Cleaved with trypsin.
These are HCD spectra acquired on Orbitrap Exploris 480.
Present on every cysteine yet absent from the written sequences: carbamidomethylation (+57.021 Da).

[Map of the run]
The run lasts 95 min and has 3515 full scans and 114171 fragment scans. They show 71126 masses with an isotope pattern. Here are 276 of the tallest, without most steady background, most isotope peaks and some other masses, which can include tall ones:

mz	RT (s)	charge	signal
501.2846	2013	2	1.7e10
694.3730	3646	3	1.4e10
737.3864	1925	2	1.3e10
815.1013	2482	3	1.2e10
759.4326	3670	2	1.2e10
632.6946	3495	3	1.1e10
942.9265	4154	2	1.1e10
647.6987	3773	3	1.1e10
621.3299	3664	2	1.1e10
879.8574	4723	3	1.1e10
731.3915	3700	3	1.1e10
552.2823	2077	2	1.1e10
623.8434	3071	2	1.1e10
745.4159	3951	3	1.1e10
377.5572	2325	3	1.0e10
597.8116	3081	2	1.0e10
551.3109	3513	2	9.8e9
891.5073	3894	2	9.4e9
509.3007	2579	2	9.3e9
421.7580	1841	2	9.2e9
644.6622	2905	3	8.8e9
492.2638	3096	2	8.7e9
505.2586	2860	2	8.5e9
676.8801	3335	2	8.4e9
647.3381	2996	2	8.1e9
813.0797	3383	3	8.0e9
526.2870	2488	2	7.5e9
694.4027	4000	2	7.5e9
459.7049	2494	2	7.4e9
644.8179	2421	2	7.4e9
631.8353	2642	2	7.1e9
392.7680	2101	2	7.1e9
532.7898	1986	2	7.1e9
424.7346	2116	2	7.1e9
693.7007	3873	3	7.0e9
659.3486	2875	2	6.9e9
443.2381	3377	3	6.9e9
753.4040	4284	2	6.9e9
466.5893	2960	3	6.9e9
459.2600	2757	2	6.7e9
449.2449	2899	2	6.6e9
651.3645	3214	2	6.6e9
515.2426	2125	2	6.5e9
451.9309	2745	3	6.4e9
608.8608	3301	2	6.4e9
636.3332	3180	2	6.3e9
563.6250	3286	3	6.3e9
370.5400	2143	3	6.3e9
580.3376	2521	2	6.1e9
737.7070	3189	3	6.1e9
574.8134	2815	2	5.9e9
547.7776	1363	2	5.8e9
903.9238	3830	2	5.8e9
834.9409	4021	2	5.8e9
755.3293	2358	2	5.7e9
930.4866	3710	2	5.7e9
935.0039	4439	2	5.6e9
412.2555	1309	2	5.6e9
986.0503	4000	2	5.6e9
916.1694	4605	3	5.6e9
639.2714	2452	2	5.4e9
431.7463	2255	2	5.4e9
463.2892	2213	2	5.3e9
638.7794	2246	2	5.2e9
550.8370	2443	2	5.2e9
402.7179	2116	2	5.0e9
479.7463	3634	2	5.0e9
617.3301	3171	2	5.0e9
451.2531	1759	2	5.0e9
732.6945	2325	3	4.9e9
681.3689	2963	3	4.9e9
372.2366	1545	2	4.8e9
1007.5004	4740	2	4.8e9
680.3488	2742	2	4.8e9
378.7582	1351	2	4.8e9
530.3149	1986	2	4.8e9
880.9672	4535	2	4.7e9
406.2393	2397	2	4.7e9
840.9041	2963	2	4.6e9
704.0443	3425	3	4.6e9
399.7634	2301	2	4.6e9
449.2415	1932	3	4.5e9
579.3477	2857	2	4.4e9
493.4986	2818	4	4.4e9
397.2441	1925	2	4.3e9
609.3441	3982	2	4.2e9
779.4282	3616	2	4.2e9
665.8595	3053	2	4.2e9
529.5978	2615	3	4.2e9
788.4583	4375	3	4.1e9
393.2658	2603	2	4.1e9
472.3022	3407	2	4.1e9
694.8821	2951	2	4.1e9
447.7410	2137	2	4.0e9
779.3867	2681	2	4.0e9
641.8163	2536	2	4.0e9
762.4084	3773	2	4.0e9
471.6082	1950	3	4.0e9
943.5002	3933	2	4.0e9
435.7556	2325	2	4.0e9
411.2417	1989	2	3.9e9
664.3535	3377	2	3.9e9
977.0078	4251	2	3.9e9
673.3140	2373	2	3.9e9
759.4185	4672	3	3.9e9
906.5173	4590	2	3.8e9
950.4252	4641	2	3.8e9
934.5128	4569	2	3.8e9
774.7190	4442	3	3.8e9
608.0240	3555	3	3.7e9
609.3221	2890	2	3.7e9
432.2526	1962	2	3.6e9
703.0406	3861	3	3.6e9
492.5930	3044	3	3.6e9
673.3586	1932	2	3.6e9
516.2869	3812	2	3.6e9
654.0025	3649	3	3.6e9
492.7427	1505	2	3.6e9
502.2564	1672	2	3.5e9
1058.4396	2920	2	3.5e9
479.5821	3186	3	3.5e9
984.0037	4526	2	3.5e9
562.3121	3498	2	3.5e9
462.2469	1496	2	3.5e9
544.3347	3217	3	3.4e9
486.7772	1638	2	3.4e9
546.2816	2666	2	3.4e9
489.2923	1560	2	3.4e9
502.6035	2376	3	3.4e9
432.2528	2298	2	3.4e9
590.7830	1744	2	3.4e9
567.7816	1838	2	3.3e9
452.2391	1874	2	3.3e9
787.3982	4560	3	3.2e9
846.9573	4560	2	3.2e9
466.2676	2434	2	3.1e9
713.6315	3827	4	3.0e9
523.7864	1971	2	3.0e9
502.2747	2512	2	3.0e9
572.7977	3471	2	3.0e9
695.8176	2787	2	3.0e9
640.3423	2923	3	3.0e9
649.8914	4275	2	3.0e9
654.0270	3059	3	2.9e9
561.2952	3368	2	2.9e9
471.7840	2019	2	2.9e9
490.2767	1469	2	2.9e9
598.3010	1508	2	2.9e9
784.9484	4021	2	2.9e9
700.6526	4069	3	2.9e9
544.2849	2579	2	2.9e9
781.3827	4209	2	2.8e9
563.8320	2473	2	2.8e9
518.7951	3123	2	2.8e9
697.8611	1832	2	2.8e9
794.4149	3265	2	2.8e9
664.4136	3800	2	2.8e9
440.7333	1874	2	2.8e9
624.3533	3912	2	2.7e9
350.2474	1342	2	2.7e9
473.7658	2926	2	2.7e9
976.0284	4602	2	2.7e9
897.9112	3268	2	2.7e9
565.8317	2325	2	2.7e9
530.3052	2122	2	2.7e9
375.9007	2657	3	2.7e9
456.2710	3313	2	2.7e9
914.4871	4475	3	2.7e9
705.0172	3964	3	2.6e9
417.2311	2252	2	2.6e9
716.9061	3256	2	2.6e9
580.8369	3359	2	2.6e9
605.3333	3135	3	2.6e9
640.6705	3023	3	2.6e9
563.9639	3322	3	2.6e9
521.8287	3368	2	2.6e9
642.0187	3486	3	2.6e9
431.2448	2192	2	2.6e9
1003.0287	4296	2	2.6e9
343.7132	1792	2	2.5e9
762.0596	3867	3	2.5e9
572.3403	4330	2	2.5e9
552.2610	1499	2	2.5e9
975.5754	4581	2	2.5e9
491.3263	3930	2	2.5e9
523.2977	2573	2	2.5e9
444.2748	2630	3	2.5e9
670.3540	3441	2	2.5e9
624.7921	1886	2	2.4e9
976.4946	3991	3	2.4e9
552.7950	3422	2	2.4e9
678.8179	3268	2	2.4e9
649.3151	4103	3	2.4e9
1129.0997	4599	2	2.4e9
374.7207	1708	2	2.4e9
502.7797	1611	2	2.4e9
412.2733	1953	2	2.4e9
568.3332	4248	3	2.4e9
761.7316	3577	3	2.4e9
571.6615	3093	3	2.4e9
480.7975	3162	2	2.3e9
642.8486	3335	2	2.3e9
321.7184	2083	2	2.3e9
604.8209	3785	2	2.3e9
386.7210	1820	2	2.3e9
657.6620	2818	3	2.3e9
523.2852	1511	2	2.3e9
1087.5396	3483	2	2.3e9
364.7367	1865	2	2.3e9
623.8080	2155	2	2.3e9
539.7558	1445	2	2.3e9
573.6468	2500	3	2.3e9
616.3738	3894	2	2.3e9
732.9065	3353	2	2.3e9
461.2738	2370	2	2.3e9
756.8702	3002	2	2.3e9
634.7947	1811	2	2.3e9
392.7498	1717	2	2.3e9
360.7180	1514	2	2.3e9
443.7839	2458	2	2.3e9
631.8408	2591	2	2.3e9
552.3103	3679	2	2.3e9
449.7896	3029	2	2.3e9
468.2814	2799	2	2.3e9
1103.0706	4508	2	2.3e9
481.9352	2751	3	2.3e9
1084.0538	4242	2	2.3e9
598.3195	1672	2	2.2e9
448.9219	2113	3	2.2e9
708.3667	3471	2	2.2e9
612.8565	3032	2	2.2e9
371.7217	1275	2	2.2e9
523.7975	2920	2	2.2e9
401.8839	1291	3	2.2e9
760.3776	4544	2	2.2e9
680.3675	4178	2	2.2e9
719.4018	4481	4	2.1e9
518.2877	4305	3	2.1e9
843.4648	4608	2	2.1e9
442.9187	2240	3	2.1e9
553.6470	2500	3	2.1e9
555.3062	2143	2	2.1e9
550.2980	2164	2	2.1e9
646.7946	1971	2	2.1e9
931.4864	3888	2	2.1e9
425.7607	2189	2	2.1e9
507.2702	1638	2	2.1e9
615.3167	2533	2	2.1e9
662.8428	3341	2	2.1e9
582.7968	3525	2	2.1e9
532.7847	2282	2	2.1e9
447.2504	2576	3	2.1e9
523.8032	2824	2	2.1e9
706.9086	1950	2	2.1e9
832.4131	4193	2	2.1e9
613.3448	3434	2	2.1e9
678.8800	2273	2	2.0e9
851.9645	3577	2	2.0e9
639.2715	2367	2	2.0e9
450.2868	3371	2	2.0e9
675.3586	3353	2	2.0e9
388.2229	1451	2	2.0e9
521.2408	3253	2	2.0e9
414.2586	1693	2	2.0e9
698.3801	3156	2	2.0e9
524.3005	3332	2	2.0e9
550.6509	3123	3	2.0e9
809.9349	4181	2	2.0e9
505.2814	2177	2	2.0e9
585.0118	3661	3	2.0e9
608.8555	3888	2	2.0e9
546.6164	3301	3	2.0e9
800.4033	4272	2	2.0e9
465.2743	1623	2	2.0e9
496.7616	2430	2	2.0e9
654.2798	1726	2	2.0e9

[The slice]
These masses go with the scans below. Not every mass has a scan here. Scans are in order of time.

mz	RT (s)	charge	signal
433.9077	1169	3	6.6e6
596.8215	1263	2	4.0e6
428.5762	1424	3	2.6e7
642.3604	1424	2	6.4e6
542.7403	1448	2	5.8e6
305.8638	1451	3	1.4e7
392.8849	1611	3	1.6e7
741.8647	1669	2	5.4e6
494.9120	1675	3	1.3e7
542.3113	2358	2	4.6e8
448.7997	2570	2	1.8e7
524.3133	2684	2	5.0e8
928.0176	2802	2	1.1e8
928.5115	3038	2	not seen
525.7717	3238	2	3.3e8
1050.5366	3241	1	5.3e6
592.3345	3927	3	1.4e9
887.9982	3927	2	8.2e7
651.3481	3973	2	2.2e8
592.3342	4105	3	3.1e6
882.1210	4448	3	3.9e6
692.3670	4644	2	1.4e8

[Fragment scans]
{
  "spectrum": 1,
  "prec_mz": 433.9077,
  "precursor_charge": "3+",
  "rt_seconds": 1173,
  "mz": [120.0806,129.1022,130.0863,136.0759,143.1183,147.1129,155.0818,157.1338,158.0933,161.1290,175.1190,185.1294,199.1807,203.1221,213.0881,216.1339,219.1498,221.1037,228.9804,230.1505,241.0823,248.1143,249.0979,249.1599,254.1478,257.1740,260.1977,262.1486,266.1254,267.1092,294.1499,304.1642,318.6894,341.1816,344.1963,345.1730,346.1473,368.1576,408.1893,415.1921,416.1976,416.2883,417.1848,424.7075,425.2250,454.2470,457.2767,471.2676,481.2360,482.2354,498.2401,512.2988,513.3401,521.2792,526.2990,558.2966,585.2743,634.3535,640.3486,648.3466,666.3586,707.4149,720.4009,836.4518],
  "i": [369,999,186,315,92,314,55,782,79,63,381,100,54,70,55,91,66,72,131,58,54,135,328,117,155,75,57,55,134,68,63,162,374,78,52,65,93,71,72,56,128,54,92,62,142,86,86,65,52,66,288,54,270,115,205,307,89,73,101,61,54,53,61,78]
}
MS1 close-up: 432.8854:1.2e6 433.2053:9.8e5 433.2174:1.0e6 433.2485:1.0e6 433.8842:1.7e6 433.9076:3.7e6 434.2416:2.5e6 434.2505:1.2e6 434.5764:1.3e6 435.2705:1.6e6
Fragment annotation:
- 147.1129: y1 +K
- 294.1499: y2 +M[Oxidation]
- 408.1893: y3 +N
- 521.2792: y4 +L
- 634.3535: y5 +I
- 558.2966: y9++
- 185.1294: b2 +AI
- 666.3586: b6
- 129.1022: y1-H2O
- 130.0863: y1-NH3
- 230.1505: y2-CH4SO
- 344.1963: y3-CH4SO
- 457.2767: y4-CH4SO
- 526.2990: y9-CH4SO++
- 254.1478: b3-H2O
- 648.3466: b6-H2O
- 157.1338: a2
- 482.2354: int(SKEH)
Match: AISKEHILNM[Oxidation]K 99%

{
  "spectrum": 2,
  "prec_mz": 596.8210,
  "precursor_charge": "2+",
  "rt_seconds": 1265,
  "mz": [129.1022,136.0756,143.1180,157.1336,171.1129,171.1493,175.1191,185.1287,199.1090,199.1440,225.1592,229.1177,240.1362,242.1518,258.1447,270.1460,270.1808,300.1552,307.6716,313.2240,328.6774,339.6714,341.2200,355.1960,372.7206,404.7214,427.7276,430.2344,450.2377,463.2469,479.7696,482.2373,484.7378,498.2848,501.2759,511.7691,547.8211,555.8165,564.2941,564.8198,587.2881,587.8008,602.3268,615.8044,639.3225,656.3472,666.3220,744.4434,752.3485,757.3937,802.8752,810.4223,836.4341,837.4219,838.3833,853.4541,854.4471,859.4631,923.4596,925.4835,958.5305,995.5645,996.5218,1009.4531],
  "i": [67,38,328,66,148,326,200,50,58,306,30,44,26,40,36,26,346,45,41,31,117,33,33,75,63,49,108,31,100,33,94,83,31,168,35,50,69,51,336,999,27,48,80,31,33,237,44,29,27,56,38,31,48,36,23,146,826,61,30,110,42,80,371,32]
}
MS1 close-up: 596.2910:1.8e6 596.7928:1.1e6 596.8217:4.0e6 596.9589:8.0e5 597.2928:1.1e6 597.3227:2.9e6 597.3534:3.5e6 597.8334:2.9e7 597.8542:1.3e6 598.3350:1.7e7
Fragment annotation:
- 175.1191: y1 +R
- 666.3220: y6
- 404.7214: y7++ +K[Methyl]
- 923.4596: y8 +D
- 511.7691: y9++ +V
- 171.1129: b2 +GI
- 270.1808: b3 +V
- 501.2759: y5-CH4SO
- 602.3268: y6-CH4SO
- 372.7206: y7-CH4SO++
- 859.4631: y8-CH4SO
- 958.5305: y9-CH4SO
- 479.7696: y9-CH4SO++
- 143.1180: a2
- 564.8198: prec-CH4SO++
- 240.1362: int(TGV-H2O)
- 258.1447: int(TGV)
Match: GIVDK[Methyl]TGVSM[Oxidation]R 50%; else none of these 50%

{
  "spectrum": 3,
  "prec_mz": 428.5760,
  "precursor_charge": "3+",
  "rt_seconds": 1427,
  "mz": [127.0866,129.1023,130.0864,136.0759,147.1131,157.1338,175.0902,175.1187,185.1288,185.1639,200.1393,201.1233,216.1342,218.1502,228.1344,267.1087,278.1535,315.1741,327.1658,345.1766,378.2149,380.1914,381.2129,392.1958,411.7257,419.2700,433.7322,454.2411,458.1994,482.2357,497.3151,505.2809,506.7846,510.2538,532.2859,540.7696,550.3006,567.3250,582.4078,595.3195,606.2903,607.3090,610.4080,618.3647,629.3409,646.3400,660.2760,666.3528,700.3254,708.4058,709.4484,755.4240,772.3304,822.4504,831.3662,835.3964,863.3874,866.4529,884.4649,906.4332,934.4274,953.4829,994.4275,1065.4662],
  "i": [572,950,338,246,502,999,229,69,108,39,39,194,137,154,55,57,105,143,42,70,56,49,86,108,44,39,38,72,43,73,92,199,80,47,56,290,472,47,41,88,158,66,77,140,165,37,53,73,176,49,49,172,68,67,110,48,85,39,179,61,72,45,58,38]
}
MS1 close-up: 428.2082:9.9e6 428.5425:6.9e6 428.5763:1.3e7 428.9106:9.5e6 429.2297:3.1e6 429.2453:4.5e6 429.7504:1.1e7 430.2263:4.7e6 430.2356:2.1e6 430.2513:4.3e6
Relative to scan 1, the neutral mass is about 16.00 Da lighter. The peaks in common include scan 1's b2, b6 and y1. Shifted by that mass, divided by the ion's charge: that scan's y2 to 278.1535, y3 to 392.1958, y4 to 505.2809, y5 to 618.3647, y9++ to 550.3006.
Fragment annotation:
- 147.1131: y1 +K
- 278.1535: y2 +M
- 392.1958: y3 +N
- 505.2809: y4 +L
- 618.3647: y5 +I
- 755.4240: y6 +H
- 378.2149: y6++
- 884.4649: y7 +E
- 506.7846: y8++ +K
- 550.3006: y9++ +S
- 185.1288: b2 +AI
- 666.3528: b6
- 129.1023: y1-H2O
- 130.0864: y1-NH3
- 866.4529: y7-H2O
- 433.7322: y7-H2O++
- 157.1338: a2
- 200.1393: int(LN-CO)
- 201.1233: int(IS)
- 216.1342: int(SK)
- 228.1344: int(LN)
- 267.1087: int(EH)
- 327.1658: int(SKE-H2O)
- 345.1766: int(SKE)
- 380.1914: int(EHI)
- 482.2357: int(SKEH)
Match: AISKEHILNMK 99%

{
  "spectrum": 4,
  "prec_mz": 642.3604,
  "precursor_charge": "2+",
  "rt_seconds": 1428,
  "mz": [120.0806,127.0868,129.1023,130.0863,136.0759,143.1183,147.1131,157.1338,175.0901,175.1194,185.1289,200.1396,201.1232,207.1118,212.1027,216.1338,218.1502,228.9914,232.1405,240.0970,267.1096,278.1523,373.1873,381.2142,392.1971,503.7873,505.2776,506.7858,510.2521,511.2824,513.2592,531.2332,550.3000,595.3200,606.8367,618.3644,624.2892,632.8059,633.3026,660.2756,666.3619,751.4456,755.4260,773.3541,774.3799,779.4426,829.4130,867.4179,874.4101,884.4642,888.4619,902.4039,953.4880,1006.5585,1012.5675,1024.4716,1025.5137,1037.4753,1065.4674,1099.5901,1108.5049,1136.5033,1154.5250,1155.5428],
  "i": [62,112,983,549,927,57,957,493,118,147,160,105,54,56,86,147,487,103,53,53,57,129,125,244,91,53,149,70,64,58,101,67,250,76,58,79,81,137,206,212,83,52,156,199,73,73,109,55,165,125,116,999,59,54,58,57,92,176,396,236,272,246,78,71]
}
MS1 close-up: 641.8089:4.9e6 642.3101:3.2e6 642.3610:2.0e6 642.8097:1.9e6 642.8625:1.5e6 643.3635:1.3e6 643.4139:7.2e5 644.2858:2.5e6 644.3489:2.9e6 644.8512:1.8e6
The same neutral mass as scan 3, at another charge and at about the same time. The peaks in common include scan 3's y2, y3, y4, y5, y6, y7, y8++ and y9++.
Fragment annotation:
- 147.1131: y1 +K
- 278.1523: y2 +M
- 392.1971: y3 +N
- 505.2776: y4 +L
- 618.3644: y5 +I
- 755.4260: y6 +H
- 884.4642: y7 +E
- 1012.5675: y8 +K
- 506.7858: y8++
- 1099.5901: y9 +S
- 550.3000: y9++
- 606.8367: y10++ +I
- 185.1289: b2 +AI
- 666.3619: b6
- 779.4426: b7 +I
- 1006.5585: b9 +LN
- 503.7873: b9++
- 129.1023: y1-H2O
- 130.0863: y1-NH3
- 511.2824: b5-H2O
- 381.2142: b7-H2O++
- 157.1338: a2
- 751.4456: a7
Match: AISKEHILNMK 99%
Apparently also in the isolation window: AMGRDEIEYAK, 2+, precursor 641.81. Ions: y2 218.1502, y4 510.2521, b5 531.2332, b6 660.2756, b8 902.4039, b9 1065.4674, b10 1136.5033

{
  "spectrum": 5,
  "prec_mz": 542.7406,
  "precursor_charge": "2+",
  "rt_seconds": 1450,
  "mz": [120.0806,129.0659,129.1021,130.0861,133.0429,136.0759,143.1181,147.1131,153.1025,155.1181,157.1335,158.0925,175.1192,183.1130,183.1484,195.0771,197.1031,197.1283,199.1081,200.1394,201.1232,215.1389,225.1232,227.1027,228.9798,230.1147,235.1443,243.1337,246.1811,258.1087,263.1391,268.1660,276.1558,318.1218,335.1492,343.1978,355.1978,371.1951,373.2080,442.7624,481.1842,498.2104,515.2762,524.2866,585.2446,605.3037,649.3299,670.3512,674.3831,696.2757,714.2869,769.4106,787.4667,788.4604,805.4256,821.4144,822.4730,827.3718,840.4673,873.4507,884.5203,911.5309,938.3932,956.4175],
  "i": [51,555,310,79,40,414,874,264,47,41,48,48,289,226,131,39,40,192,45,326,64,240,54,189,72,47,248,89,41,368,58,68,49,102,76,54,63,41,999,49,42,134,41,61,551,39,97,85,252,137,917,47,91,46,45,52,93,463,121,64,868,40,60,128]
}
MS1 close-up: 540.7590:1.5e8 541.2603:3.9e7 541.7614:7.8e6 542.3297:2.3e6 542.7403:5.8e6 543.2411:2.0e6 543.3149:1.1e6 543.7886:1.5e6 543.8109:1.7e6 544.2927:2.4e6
Fragment annotation:
- 175.1192: y1 +R
- 335.1492: y2 +C
- 498.2104: y3 +Y
- 585.2446: y4 +S
- 714.2869: y5 +E
- 827.3718: y6 +I
- 956.4175: y7 +E
- 129.0659: b2 +GA
- 258.1087: b3 +E
- 371.1951: b4 +I
- 158.0925: y1-NH3
- 318.1218: y2-NH3
- 481.1842: y3-NH3
- 696.2757: y5-H2O
- 230.1147: a3
- 343.1978: a4
- 133.0429: Imm-C(cam)
- 136.0759: Imm-Y
Match: GAEIESYCR 99%

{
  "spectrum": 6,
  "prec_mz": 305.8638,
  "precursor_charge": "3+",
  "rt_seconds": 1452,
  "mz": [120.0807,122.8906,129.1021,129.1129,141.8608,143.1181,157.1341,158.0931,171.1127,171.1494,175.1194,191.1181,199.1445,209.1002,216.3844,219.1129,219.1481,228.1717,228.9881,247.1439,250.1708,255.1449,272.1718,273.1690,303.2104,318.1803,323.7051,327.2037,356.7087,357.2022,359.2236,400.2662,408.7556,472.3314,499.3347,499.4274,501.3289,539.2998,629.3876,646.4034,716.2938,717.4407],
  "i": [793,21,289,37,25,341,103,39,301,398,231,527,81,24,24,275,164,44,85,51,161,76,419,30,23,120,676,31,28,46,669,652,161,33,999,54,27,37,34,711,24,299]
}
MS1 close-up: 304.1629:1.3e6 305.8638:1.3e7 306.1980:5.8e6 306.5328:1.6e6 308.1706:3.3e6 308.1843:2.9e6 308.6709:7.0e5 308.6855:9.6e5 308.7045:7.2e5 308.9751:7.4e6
Fragment annotation:
- 175.1194: y1 +R
- 272.1718: y2 +P
- 400.2662: y3 +K
- 499.3347: y4 +V
- 250.1708: y4++
- 646.4034: y5 +F
- 323.7051: y5++
- 717.4407: y6 +A
- 359.2236: y6++
- 408.7556: y7++ +V
- 199.1445: b2 +VV
- 158.0931: y1-NH3
- 255.1449: y2-NH3
- 171.1494: a2
- 143.1181: int(VA-CO)
- 171.1127: int(VA)
- 191.1181: int(AF-CO)
- 219.1129: int(AF)
- 219.1481: int(FV-CO)
- 228.1717: int(VK)
- 247.1439: int(FV)
- 318.1803: int(VAF)
- 120.0807: Imm-F
- 129.1129: Imm-R
Match: VVAFVKPR 99%

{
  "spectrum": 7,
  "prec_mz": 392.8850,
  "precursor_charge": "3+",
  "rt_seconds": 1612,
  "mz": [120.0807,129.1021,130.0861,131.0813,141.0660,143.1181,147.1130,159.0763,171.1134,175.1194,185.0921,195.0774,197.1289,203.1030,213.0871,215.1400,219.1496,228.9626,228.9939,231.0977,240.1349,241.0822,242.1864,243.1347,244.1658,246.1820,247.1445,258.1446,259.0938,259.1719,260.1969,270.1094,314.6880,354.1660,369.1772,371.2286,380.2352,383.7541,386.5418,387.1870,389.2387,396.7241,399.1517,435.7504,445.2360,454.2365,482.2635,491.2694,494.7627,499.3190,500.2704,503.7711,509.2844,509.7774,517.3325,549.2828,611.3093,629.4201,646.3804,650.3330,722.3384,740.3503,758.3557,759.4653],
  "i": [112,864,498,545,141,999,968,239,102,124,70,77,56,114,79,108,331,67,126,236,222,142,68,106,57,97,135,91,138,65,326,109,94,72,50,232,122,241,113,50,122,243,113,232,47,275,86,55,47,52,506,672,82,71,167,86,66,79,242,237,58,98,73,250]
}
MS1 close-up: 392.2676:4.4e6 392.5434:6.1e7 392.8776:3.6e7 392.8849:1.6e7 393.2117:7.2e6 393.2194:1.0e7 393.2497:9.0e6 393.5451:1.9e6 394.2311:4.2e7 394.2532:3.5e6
Fragment annotation:
- 175.1194: y1 +R
- 549.2828: y5
- 650.3330: y6 +T
- 396.7241: y7++ +K[Methyl]
- 454.2365: y8++ +D
- 503.7711: y9++ +V
- 171.1134: b2 +GI
- 314.6880: b6++
- 445.2360: y8-H2O++
- 494.7627: y9-H2O++
- 143.1181: a2
- 242.1864: a3
- 240.1349: int(TGV-H2O)
- 258.1446: int(TGV)
Match: GIVDK[Methyl]TGVSMR 85%; else none of these 15%

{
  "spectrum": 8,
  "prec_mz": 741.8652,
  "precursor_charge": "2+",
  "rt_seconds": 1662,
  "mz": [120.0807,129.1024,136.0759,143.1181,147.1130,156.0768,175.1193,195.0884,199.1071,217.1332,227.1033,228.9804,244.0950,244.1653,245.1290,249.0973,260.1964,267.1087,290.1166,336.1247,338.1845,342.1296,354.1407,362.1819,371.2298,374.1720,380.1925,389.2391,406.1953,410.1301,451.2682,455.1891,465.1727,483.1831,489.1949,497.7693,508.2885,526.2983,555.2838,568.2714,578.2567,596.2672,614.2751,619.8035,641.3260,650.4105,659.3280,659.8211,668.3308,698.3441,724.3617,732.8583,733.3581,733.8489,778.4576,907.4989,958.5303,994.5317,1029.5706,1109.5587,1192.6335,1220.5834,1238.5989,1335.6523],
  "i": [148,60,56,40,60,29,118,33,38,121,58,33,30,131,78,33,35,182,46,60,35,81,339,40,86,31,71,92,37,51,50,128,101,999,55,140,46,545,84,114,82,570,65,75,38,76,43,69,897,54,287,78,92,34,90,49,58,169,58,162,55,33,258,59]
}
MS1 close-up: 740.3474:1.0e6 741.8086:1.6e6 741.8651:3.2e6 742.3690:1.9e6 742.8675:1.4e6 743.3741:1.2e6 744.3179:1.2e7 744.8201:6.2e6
Fragment annotation:
- 175.1193: y1 +R
- 338.1845: y2 +Y
- 451.2682: y3 +L
- 778.4576: y6 +QGK[Methyl]
- 907.4989: y7 +E
- 994.5317: y8 +S
- 497.7693: y8++
- 1109.5587: y9 +D
- 555.2838: y9++
- 1238.5989: y10 +E
- 619.8035: y10++
- 1335.6523: y11 +P
- 668.3308: y11++
- 245.1290: b2 +FP
- 374.1720: b3 +E
- 489.1949: b4 +D
- 1220.5834: y10-H2O
- 659.3280: y11-H2O++
- 659.8211: y11-NH3++
- 217.1332: a2
- 732.8583: prec-H2O++
- 733.3581: prec-NH3++
- 342.1296: int(PED)
- 120.0807: Imm-F
- 136.0759: Imm-Y
Match: FPEDSEQGK[Methyl]LYR 85%; else none of these 15%

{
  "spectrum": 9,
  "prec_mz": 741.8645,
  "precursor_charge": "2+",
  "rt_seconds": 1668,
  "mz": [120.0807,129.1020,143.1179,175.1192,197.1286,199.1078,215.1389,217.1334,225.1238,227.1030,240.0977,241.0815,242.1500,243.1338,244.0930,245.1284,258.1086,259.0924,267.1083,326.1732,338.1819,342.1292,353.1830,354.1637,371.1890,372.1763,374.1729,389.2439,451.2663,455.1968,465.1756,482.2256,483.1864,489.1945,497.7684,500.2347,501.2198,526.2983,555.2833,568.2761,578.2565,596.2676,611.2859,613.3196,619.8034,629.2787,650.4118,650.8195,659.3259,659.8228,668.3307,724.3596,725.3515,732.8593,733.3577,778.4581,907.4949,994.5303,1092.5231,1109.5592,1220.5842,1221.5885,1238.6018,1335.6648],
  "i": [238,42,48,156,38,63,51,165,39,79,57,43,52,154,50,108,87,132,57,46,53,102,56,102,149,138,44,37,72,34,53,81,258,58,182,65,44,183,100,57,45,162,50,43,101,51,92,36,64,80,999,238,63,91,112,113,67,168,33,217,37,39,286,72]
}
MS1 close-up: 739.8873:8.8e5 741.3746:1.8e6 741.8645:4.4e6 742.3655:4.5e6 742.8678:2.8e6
Same precursor as scan 8 and at about the same time. Recurring here: scan 8's y8, y8++, y9, y9++, y10, y10++, y11 and y11++.
Fragment annotation:
- 175.1192: y1 +R
- 338.1819: y2 +Y
- 451.2663: y3 +L
- 778.4581: y6 +QGK[Methyl]
- 907.4949: y7 +E
- 994.5303: y8 +S
- 497.7684: y8++
- 1109.5592: y9 +D
- 555.2833: y9++
- 1238.6018: y10 +E
- 619.8034: y10++
- 1335.6648: y11 +P
- 668.3307: y11++
- 245.1284: b2 +FP
- 374.1729: b3 +E
- 489.1945: b4 +D
- 1092.5231: y9-NH3
- 1220.5842: y10-H2O
- 611.2859: y10-NH3++
- 659.3259: y11-H2O++
- 659.8228: y11-NH3++
- 217.1334: a2
- 732.8593: prec-H2O++
- 733.3577: prec-NH3++
- 199.1078: int(PE-CO)
- 227.1030: int(PE)
- 240.0977: int(EQ-H2O)
- 258.1086: int(EQ)
- 342.1292: int(PED)
- 120.0807: Imm-F
- 1221.5885: y10-H2O isotope
Match: FPEDSEQGK[Methyl]LYR 85%; else none of these 15%

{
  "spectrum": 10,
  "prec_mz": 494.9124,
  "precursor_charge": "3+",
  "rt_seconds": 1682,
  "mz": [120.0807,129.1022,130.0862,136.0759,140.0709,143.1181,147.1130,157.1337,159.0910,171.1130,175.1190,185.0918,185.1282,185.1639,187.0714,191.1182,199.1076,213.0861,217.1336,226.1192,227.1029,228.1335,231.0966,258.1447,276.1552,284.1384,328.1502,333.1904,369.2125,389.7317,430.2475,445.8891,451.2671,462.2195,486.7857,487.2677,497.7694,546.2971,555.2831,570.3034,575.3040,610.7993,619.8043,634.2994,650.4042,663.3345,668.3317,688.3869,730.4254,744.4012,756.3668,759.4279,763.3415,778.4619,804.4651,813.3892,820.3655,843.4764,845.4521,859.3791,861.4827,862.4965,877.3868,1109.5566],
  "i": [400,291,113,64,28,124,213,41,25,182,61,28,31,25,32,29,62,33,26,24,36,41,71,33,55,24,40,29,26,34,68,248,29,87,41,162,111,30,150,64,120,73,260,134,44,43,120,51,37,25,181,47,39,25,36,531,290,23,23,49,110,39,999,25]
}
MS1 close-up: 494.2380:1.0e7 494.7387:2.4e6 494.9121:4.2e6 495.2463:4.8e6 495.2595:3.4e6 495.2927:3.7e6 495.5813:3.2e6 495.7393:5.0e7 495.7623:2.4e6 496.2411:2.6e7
Same neutral mass as scan 8, at another charge and at about the same time. The peaks in common include scan 8's y1, y3, y6, y8++, y9, y9++, y10++ and y11++.
Fragment annotation:
- 175.1190: y1 +R
- 451.2671: y3 +LY
- 650.4042: y5 +GK[Methyl]
- 778.4619: y6 +Q
- 389.7317: y6++
- 497.7694: y8++ +SE
- 1109.5566: y9 +D
- 555.2831: y9++
- 619.8043: y10++ +E
- 668.3317: y11++ +P
- 445.8891: y11+++
- 610.7993: y10-H2O++
- 217.1336: a2
- 120.0807: Imm-F
- 136.0759: Imm-Y
Match: FPEDSEQGK[Methyl]LYR 85%; else none of these 15%

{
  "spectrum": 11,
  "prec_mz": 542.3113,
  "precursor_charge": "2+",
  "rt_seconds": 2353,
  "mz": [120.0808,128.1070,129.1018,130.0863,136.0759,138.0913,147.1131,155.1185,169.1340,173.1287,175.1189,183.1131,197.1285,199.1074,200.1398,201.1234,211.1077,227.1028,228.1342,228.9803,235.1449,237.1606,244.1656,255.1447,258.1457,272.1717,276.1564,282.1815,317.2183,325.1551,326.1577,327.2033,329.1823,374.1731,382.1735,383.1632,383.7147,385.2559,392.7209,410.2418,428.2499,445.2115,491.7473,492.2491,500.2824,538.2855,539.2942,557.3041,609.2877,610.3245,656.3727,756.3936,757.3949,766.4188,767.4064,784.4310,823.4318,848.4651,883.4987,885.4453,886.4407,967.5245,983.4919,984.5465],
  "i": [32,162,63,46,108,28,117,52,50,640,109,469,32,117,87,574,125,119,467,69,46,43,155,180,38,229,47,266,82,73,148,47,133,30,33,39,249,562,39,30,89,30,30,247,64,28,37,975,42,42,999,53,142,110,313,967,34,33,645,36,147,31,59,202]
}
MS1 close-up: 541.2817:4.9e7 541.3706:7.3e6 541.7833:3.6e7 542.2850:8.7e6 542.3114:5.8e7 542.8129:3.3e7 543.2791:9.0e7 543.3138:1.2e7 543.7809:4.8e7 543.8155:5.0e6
Fragment annotation:
- 175.1189: y1 +R
- 272.1717: y2 +P
- 385.2559: y3 +L
- 500.2824: y4 +D
- 557.3041: y5 +G
- 656.3727: y6 +V
- 784.4310: y7 +Q
- 392.7209: y7++
- 883.4987: y8 +V
- 984.5465: y9 +T
- 201.1234: b2 +VT
- 428.2499: b4 +VQ
- 255.1447: y2-NH3
- 539.2942: y5-H2O
- 766.4188: y7-H2O
- 767.4064: y7-NH3
- 383.7147: y7-H2O++
- 967.5245: y9-NH3
- 183.1131: b2-H2O
- 282.1815: b3-H2O
- 410.2418: b4-H2O
- 173.1287: a2
- 200.1398: int(VQ-CO)
- 228.1342: int(VQ)
- 327.2033: int(VQV)
- 329.1823: int(TVQ)
Match: VTVQVGDLPR 99%

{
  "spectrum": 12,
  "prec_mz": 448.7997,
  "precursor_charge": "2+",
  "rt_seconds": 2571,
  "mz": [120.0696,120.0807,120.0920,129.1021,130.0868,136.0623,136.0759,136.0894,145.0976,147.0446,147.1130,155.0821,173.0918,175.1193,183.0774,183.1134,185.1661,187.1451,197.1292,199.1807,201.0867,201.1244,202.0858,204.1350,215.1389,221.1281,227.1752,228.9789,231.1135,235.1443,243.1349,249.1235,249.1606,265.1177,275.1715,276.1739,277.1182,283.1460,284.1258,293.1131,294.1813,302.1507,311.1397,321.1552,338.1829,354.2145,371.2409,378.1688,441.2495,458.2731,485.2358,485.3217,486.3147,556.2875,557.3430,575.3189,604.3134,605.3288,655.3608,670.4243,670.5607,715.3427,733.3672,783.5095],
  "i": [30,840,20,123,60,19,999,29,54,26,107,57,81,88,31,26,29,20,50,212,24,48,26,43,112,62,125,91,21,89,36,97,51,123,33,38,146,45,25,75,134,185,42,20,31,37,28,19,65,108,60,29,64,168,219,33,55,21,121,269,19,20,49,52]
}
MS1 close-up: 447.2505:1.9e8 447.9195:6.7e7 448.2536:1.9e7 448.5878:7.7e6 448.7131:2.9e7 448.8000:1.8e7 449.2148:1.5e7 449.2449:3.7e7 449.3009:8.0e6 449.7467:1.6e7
Fragment annotation:
- 175.1193: y1 +R
- 371.2409: y3 +PV
- 458.2731: y4 +S
- 557.3430: y5 +V
- 670.4243: y6 +I
- 783.5095: y7 +L
- 227.1752: b2 +IL
- 354.2145: y3-NH3
- 441.2495: y4-NH3
- 221.1281: y4-NH3++
- 199.1807: a2
Match: ILIVSPVR 95%

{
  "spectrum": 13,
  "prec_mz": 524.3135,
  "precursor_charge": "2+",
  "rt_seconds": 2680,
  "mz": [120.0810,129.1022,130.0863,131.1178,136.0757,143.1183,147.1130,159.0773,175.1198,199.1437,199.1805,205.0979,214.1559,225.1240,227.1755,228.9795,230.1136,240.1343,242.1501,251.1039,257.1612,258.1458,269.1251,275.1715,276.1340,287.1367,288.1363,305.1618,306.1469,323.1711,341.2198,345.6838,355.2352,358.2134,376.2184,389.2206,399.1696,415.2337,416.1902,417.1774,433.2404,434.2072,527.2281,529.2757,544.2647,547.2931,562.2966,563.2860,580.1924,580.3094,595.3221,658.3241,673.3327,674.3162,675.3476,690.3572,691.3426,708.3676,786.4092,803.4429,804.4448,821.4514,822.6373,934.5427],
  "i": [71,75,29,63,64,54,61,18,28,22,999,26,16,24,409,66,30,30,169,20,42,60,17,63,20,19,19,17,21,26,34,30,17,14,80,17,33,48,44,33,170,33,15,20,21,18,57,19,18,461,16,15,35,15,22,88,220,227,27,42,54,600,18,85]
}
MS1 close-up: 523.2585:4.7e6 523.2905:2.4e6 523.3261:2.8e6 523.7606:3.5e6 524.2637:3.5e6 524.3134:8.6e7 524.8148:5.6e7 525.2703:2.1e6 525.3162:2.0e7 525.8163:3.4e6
Fragment annotation:
- 147.1130: y1 +K
- 275.1715: y2 +Q
- 376.2184: y3 +T
- 433.2404: y4 +G
- 580.3094: y5 +F
- 708.3676: y6 +Q
- 821.4514: y7 +I
- 934.5427: y8 +I
- 227.1755: b2 +LI
- 129.1022: y1-H2O
- 130.0863: y1-NH3
- 257.1612: y2-H2O
- 258.1458: y2-NH3
- 415.2337: y4-H2O
- 562.2966: y5-H2O
- 563.2860: y5-NH3
- 690.3572: y6-H2O
- 691.3426: y6-NH3
- 345.6838: y6-H2O++
- 803.4429: y7-H2O
- 199.1805: a2
- 159.0773: int(GT)
- 205.0979: int(FG)
- 214.1559: int(IQ-CO)
- 230.1136: int(TQ)
- 242.1501: int(IQ)
- 269.1251: int(GTQ-H2O)
- 276.1340: int(QF)
- 287.1367: int(GTQ)
- 288.1363: int(FGT-H2O)
- 306.1469: int(FGT)
- 355.2352: int(IIQ)
- 389.2206: int(IQF)
- 120.0810: Imm-F
Match: LIIQFGTQK 99%

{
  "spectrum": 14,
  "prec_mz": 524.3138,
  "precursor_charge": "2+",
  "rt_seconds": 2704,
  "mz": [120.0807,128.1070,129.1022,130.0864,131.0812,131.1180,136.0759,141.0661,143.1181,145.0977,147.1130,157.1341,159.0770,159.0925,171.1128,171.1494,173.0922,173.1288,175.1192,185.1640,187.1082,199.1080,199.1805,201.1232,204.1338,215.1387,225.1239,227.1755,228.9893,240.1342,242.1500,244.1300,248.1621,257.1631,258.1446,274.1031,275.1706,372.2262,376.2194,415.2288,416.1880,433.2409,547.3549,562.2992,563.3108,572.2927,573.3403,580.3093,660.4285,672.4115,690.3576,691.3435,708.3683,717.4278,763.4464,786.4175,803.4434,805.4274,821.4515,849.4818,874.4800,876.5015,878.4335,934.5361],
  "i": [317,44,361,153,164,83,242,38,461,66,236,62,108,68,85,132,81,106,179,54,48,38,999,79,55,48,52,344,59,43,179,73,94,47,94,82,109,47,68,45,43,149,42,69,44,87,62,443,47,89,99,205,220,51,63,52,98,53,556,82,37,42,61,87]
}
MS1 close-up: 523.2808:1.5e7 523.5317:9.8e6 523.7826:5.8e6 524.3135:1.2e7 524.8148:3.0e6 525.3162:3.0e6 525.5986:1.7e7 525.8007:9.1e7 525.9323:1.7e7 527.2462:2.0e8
Same precursor as scan 13 and at about the same time. The peaks in common include scan 13's y1, y2, y3, y4, y5, y6, y7 and y8.
Fragment annotation:
- 147.1130: y1 +K
- 275.1706: y2 +Q
- 376.2194: y3 +T
- 433.2409: y4 +G
- 580.3093: y5 +F
- 708.3683: y6 +Q
- 821.4515: y7 +I
- 934.5361: y8 +I
- 227.1755: b2 +LI
- 672.4115: b6
- 129.1022: y1-H2O
- 130.0864: y1-NH3
- 257.1631: y2-H2O
- 258.1446: y2-NH3
- 415.2288: y4-H2O
- 562.2992: y5-H2O
- 690.3576: y6-H2O
- 691.3435: y6-NH3
- 803.4434: y7-H2O
- 199.1805: a2
- 131.0812: int(GT-CO)
- 141.0661: int(GT-H2O)
- 159.0770: int(GT)
- 242.1500: int(IQ)
- 120.0807: Imm-F
Match: LIIQFGTQK 99%

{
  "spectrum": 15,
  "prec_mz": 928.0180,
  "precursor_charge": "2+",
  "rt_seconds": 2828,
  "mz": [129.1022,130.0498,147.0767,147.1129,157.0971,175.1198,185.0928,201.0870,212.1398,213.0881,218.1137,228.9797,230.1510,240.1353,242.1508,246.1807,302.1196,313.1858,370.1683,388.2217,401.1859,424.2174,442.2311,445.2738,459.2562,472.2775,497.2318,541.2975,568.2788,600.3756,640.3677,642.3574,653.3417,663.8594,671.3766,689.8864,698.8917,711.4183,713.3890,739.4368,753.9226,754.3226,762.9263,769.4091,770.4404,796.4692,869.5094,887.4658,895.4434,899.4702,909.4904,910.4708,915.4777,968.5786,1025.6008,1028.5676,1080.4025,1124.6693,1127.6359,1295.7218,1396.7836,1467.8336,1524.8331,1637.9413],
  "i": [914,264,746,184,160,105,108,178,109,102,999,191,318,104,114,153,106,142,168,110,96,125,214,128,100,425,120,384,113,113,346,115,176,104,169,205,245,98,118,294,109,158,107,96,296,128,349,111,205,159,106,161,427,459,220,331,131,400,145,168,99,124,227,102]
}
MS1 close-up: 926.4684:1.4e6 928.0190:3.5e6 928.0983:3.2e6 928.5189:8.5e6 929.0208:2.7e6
Fragment annotation:
- 147.0767: y1 +Q
- 218.1137: y2 +A
- 388.2217: y4 +GI
- 459.2562: y5 +A
- 887.4658: y10
- 230.1510: b2 +TK
- 671.3766: b7
- 770.4404: b8 +V
- 869.5094: b9 +V
- 968.5786: b10 +V
- 1025.6008: b11 +G
- 1124.6693: b12 +V
- 1295.7218: b14 +GN
- 1396.7836: b15 +T
- 698.8917: b15++
- 1467.8336: b16 +A
- 1524.8331: b17 +G
- 762.9263: b17++
- 1637.9413: b18 +I
- 130.0498: y1-NH3
- 201.0870: y2-NH3
- 313.1858: y3-H2O
- 442.2311: y5-NH3
- 212.1398: b2-H2O
- 689.8864: b15-H2O++
- 753.9226: b17-H2O++
- 129.1022: int(VG-CO)
- 157.0971: int(VG)
- 242.1508: int(AGI)
- 541.2975: int(PGSTVV)
Match: TKPGSTVVVVGVGNTAGIAQ 98%
Apparently also in the isolation window: SPDGSEYETNLENAM[Oxidation]VIGEEKPEVK, 3+, precursor 927.76. Ions: y1 147.1129, b2 185.0928, y2 246.1807, y4 472.2775, y5 600.3756, y8 915.4777, y9 1028.5676, y10 1127.6359

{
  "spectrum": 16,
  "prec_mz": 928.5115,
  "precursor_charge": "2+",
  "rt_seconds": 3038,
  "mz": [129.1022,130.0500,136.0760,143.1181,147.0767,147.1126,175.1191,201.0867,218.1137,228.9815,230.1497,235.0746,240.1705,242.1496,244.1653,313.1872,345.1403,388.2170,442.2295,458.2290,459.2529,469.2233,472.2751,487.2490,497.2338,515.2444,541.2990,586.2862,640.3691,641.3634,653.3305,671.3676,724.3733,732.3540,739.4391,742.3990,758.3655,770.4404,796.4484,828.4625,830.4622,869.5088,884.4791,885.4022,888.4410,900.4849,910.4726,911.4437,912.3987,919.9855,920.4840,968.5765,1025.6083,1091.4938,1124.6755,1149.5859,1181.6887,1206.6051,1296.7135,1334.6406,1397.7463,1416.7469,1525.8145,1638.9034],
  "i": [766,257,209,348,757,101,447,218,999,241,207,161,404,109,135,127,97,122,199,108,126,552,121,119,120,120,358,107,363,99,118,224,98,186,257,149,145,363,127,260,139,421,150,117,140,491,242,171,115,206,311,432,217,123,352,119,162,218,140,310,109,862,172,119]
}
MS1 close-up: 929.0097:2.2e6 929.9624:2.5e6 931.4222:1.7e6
Against scan 15, this peptide measures about 0.99 Da heavier. Shared peaks include that scan's b9, b10, b11, b12, y1, y2, y4 and y5. Shifted by that mass: that scan's b14 to 1296.7135, b15 to 1397.7463, b17 to 1525.8145, b18 to 1638.9034, y10 to 888.4410.
Fragment annotation:
- 147.0767: y1 +Q
- 218.1137: y2 +A
- 388.2170: y4 +GI
- 459.2529: y5 +A
- 732.3540: y8 +GN[Deamidated]T
- 888.4410: y10 +GV
- 230.1497: b2 +TK
- 671.3676: b7
- 770.4404: b8 +V
- 869.5088: b9 +V
- 968.5765: b10 +V
- 1025.6083: b11 +G
- 1124.6755: b12 +V
- 1181.6887: b13 +G
- 1296.7135: b14 +N[Deamidated]
- 1397.7463: b15 +T
- 1525.8145: b17 +AG
- 1638.9034: b18 +I
- 130.0500: y1-NH3
- 201.0867: y2-NH3
- 313.1872: y3-H2O
- 442.2295: y5-NH3
- 919.9855: prec-NH3++
- 242.1496: int(AGI)
- 345.1403: int(GN[Deamidated]TA)
- 541.2990: int(PGSTVV)
- 920.4840: prec-NH3++ isotope
Match: TKPGSTVVVVGVGN[Deamidated]TAGIAQ 98%

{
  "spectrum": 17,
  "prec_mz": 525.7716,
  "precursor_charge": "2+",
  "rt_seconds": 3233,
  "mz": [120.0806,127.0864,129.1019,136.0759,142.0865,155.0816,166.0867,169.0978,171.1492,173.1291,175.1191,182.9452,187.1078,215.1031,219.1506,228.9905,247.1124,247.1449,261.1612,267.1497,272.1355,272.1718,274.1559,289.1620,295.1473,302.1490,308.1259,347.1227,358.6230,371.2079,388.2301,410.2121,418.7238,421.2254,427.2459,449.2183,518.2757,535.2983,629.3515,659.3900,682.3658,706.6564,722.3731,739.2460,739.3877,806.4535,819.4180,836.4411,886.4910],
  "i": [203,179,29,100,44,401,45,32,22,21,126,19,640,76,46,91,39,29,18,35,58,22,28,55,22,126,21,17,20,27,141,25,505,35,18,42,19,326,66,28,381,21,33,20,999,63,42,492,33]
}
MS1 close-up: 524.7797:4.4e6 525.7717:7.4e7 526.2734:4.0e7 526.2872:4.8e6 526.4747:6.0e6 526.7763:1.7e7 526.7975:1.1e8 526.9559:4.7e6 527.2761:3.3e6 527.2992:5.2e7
Fragment annotation:
- 175.1191: y1 +R
- 289.1620: y2 +N
- 388.2301: y3 +V
- 535.2983: y4 +F
- 682.3658: y5 +F
- 739.3877: y6 +G
- 836.4411: y7 +P
- 418.7238: y7++
- 215.1031: b2 +DV
- 272.1355: y2-NH3
- 371.2079: y3-NH3
- 518.2757: y4-NH3
- 819.4180: y7-NH3
- 410.2121: y7-NH3++
- 187.1078: a2
- 127.0864: int(PG-CO)
- 155.0816: int(PG)
- 219.1506: int(FV-CO)
- 247.1449: int(FV)
- 302.1490: int(PGF)
- 449.2183: int(PGFF)
- 120.0806: Imm-F
Match: DVPGFFVNR 99%

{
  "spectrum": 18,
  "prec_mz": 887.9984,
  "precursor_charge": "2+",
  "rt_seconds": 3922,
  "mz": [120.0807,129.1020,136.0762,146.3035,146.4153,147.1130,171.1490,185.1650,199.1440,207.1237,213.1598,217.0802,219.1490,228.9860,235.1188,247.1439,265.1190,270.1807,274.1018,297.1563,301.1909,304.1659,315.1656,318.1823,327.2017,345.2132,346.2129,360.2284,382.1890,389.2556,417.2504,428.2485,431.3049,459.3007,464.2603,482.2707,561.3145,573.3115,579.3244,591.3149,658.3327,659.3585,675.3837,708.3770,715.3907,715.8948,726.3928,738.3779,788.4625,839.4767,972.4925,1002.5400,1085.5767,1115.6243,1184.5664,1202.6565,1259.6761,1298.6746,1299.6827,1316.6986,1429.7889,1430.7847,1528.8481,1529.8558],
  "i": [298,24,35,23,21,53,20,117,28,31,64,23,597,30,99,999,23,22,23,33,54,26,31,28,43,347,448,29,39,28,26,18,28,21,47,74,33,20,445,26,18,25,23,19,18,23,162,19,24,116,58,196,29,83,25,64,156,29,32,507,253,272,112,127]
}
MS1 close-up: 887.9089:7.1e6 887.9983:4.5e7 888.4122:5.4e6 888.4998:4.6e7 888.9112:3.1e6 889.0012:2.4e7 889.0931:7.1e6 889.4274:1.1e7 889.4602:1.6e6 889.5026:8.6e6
Fragment annotation:
- 147.1130: y1 +K
- 345.2132: y3 +PT
- 482.2707: y4 +H
- 579.3244: y5 +P
- 726.3928: y6 +F
- 839.4767: y7 +L
- 1002.5400: y8 +Y
- 1115.6243: y9 +L
- 1202.6565: y10 +S
- 1259.6761: y11 +G
- 1316.6986: y12 +G
- 1429.7889: y13 +L
- 715.3907: y13++
- 1528.8481: y14 +V
- 247.1439: b2 +FV
- 346.2129: b3 +V
- 459.3007: b4 +L
- 1430.7847: b13
- 715.8948: b13++
- 129.1020: y1-H2O
- 327.2017: y3-H2O
- 464.2603: y4-H2O
- 561.3145: y5-H2O
- 708.3770: y6-H2O
- 1299.6827: y12-NH3
- 219.1490: a2
- 431.3049: a4
- 171.1490: int(VV-CO)
- 185.1650: int(VL-CO)
- 199.1440: int(VV)
- 207.1237: int(PH-CO)
- 213.1598: int(VL)
- 235.1188: int(PH)
- 270.1807: int(VLG)
- 315.1656: int(LGGS)
- 382.1890: int(FPH)
- 120.0807: Imm-F
- 136.0762: Imm-Y
- 1529.8558: y14 isotope
Match: FVVLGGSLYLFPHPTK 99%

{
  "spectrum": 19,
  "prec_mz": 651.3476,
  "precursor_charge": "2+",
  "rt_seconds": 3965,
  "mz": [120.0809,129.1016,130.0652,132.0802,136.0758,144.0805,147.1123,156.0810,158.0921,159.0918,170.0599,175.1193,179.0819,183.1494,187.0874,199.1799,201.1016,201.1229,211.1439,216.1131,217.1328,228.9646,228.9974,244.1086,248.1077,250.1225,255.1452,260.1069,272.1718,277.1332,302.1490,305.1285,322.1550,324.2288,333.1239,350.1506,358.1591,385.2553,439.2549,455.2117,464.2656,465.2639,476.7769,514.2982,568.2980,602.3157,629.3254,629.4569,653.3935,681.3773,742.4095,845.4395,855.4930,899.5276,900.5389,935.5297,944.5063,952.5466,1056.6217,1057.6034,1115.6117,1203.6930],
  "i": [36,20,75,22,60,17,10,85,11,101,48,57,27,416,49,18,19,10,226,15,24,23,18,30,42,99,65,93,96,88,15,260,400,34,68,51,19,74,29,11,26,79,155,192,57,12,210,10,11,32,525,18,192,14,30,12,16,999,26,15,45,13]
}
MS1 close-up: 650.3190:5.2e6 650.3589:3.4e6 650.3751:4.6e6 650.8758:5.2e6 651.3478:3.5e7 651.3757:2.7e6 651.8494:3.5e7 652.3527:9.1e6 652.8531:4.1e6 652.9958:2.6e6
Fragment annotation:
- 175.1193: y1 +R
- 272.1718: y2 +P
- 385.2553: y3 +I
- 514.2982: y4 +E
- 629.3254: y5 +D
- 742.4095: y6 +I
- 855.4930: y7 +I
- 952.5466: y8 +P
- 476.7769: y8++
- 1115.6117: y9 +Y
- 350.1506: b2 +WY
- 158.0921: y1-NH3
- 255.1452: y2-NH3
- 322.1550: a2
- 183.1494: int(PI-CO)
- 211.1439: int(PI)
- 324.2288: int(PII)
- 358.1591: int(IDE)
- 439.2549: int(PIID)
- 455.2117: int(DEIP)
- 568.2980: int(PIIDE)
- 681.3773: int(PIIDEI)
- 136.0758: Imm-Y
- 159.0918: Imm-W
Match: WYPIIDEIPR 99%

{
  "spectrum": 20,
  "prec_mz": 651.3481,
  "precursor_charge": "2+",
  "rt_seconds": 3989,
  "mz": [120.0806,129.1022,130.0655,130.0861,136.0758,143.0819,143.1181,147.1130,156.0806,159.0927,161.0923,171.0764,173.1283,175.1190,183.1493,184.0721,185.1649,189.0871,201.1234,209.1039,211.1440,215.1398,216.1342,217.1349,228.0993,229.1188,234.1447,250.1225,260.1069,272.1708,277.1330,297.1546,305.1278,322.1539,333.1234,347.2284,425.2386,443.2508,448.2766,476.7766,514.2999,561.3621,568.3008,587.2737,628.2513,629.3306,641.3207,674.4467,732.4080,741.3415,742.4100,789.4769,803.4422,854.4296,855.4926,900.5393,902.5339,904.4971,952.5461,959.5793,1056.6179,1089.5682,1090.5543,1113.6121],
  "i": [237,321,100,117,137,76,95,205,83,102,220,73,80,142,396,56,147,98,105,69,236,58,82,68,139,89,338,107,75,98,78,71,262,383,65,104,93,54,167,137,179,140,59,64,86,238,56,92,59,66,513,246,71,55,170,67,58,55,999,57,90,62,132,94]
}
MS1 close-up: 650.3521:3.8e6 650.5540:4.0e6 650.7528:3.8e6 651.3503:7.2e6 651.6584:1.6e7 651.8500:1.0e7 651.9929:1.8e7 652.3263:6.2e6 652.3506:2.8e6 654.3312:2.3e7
The same precursor as scan 19 and at about the same time. Shared peaks include scan 19's y1, y2, y4, y5, y6, y7, y8 and y8++.
Fragment annotation:
- 175.1190: y1 +R
- 272.1708: y2 +P
- 514.2999: y4 +EI
- 629.3306: y5 +D
- 742.4100: y6 +I
- 855.4926: y7 +I
- 952.5461: y8 +P
- 476.7766: y8++
- 322.1539: a2
- 568.3008: int(PIIDE)
- 136.0758: Imm-Y
- 159.0927: Imm-W
Match: WYPIIDEIPR 99%

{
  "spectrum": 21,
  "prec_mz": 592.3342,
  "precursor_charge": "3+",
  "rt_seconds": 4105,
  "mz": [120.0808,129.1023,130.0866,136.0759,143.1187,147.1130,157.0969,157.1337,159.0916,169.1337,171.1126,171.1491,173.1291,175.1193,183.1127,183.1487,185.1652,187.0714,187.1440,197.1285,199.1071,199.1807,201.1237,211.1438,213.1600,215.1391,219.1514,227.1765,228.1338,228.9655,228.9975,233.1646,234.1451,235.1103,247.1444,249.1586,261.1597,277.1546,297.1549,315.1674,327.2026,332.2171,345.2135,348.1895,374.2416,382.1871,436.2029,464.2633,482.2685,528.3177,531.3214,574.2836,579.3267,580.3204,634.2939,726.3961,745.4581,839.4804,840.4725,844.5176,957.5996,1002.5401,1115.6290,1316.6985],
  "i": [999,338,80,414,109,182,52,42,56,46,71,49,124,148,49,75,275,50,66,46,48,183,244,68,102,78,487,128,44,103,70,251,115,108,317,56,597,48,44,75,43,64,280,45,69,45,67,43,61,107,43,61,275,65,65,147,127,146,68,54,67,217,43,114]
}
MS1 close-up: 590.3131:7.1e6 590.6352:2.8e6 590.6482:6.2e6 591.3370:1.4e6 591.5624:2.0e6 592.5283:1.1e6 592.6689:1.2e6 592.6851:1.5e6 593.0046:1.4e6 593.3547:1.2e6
The same neutral mass as scan 18, in a different charge state, but 3 min later. Recurring here: scan 18's y3, y4, y5, y6, y7, y8, y9 and y12.
Fragment annotation:
- 147.1130: y1 +K
- 345.2135: y3 +PT
- 482.2685: y4 +H
- 579.3267: y5 +P
- 726.3961: y6 +F
- 839.4804: y7 +L
- 1002.5401: y8 +Y
- 1115.6290: y9 +L
- 1316.6985: y12 +GGS
- 247.1444: b2 +FV
- 129.1023: y1-H2O
- 130.0866: y1-NH3
- 327.2026: y3-H2O
- 464.2633: y4-H2O
- 219.1514: a2
- 143.1187: int(LG-CO)
- 171.1126: int(LG)
- 173.1291: int(SL-CO)
- 183.1127: int(SL-H2O)
- 185.1652: int(VL-CO)
- 199.1071: int(PT)
- 201.1237: int(SL)
- 213.1600: int(VL)
- 228.1338: int(LGG)
- 233.1646: int(LF-CO)
- 249.1586: int(LY-CO)
- 261.1597: int(LF)
- 277.1546: int(LY)
- 315.1674: int(LGGS)
- 382.1871: int(FPH)
- 120.0808: Imm-F
- 136.0759: Imm-Y
Match: FVVLGGSLYLFPHPTK 99%

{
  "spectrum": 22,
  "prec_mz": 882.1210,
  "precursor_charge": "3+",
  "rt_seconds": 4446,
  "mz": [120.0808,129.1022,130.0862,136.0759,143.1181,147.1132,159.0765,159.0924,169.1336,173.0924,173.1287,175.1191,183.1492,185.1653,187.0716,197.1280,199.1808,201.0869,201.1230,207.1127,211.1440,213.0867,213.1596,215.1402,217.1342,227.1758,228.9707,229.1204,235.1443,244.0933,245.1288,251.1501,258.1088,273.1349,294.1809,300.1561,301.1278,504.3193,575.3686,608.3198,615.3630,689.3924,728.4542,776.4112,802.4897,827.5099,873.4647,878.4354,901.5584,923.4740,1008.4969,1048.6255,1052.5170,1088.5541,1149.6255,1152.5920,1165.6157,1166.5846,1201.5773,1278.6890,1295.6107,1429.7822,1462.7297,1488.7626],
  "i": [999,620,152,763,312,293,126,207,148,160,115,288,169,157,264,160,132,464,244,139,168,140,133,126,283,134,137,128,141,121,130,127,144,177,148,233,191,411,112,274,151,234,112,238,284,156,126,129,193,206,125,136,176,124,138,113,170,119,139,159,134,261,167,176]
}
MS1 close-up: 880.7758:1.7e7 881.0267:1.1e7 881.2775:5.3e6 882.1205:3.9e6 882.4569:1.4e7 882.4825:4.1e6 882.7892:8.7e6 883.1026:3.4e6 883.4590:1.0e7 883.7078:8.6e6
Fragment annotation: nothing assigned
Match: no peptide assigned

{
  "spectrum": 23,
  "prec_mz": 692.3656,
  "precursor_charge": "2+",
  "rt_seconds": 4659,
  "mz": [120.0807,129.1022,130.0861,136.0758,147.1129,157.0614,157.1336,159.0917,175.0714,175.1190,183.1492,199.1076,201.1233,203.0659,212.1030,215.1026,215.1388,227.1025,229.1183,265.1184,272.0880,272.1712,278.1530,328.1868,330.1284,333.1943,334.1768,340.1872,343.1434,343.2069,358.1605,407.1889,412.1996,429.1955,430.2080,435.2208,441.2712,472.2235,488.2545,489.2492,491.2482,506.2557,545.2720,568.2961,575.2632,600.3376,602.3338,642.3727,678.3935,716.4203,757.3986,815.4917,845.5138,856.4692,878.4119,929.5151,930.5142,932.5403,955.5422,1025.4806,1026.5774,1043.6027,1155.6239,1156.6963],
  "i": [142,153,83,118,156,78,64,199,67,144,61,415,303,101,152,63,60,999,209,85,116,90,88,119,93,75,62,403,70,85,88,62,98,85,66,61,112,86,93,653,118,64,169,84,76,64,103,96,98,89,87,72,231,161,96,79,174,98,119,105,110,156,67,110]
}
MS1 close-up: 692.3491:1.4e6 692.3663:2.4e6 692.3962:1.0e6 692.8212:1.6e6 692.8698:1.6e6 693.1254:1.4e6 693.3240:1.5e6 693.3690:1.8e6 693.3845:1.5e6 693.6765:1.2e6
Fragment annotation:
- 175.1190: y1 +R
- 272.1712: y2 +P
- 343.2069: y3 +A
- 642.3727: y5 +WL
- 757.3986: y6 +D
- 856.4692: y7 +V
- 955.5422: y8 +V
- 1026.5774: y9 +A
- 1155.6239: y10 +E
- 229.1183: b2 +DL
- 358.1605: b3 +E
- 429.1955: b4 +A
- 201.1233: a2
- 159.0917: Imm-W
Match: DLEAVVDWLAPR 99%

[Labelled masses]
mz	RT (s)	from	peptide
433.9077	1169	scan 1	AISKEHILNM[Oxidation]K
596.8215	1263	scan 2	GIVDK[Methyl]TGVSM[Oxidation]R (only a guess)
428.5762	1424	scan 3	AISKEHILNMK
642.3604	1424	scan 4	AISKEHILNMK
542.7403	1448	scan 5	GAEIESYCR
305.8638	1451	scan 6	VVAFVKPR
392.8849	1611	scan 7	GIVDK[Methyl]TGVSMR
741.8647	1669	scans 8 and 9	FPEDSEQGK[Methyl]LYR
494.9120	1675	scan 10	FPEDSEQGK[Methyl]LYR
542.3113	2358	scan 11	VTVQVGDLPR
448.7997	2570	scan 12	ILIVSPVR
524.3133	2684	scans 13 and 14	LIIQFGTQK
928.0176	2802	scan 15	TKPGSTVVVVGVGNTAGIAQ
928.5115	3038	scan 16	TKPGSTVVVVGVGN[Deamidated]TAGIAQ
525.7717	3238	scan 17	DVPGFFVNR
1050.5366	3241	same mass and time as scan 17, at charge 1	DVPGFFVNR
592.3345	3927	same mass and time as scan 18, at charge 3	FVVLGGSLYLFPHPTK
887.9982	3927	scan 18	FVVLGGSLYLFPHPTK
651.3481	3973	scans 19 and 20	WYPIIDEIPR
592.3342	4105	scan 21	FVVLGGSLYLFPHPTK
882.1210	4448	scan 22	unlabelled
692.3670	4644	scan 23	DLEAVVDWLAPR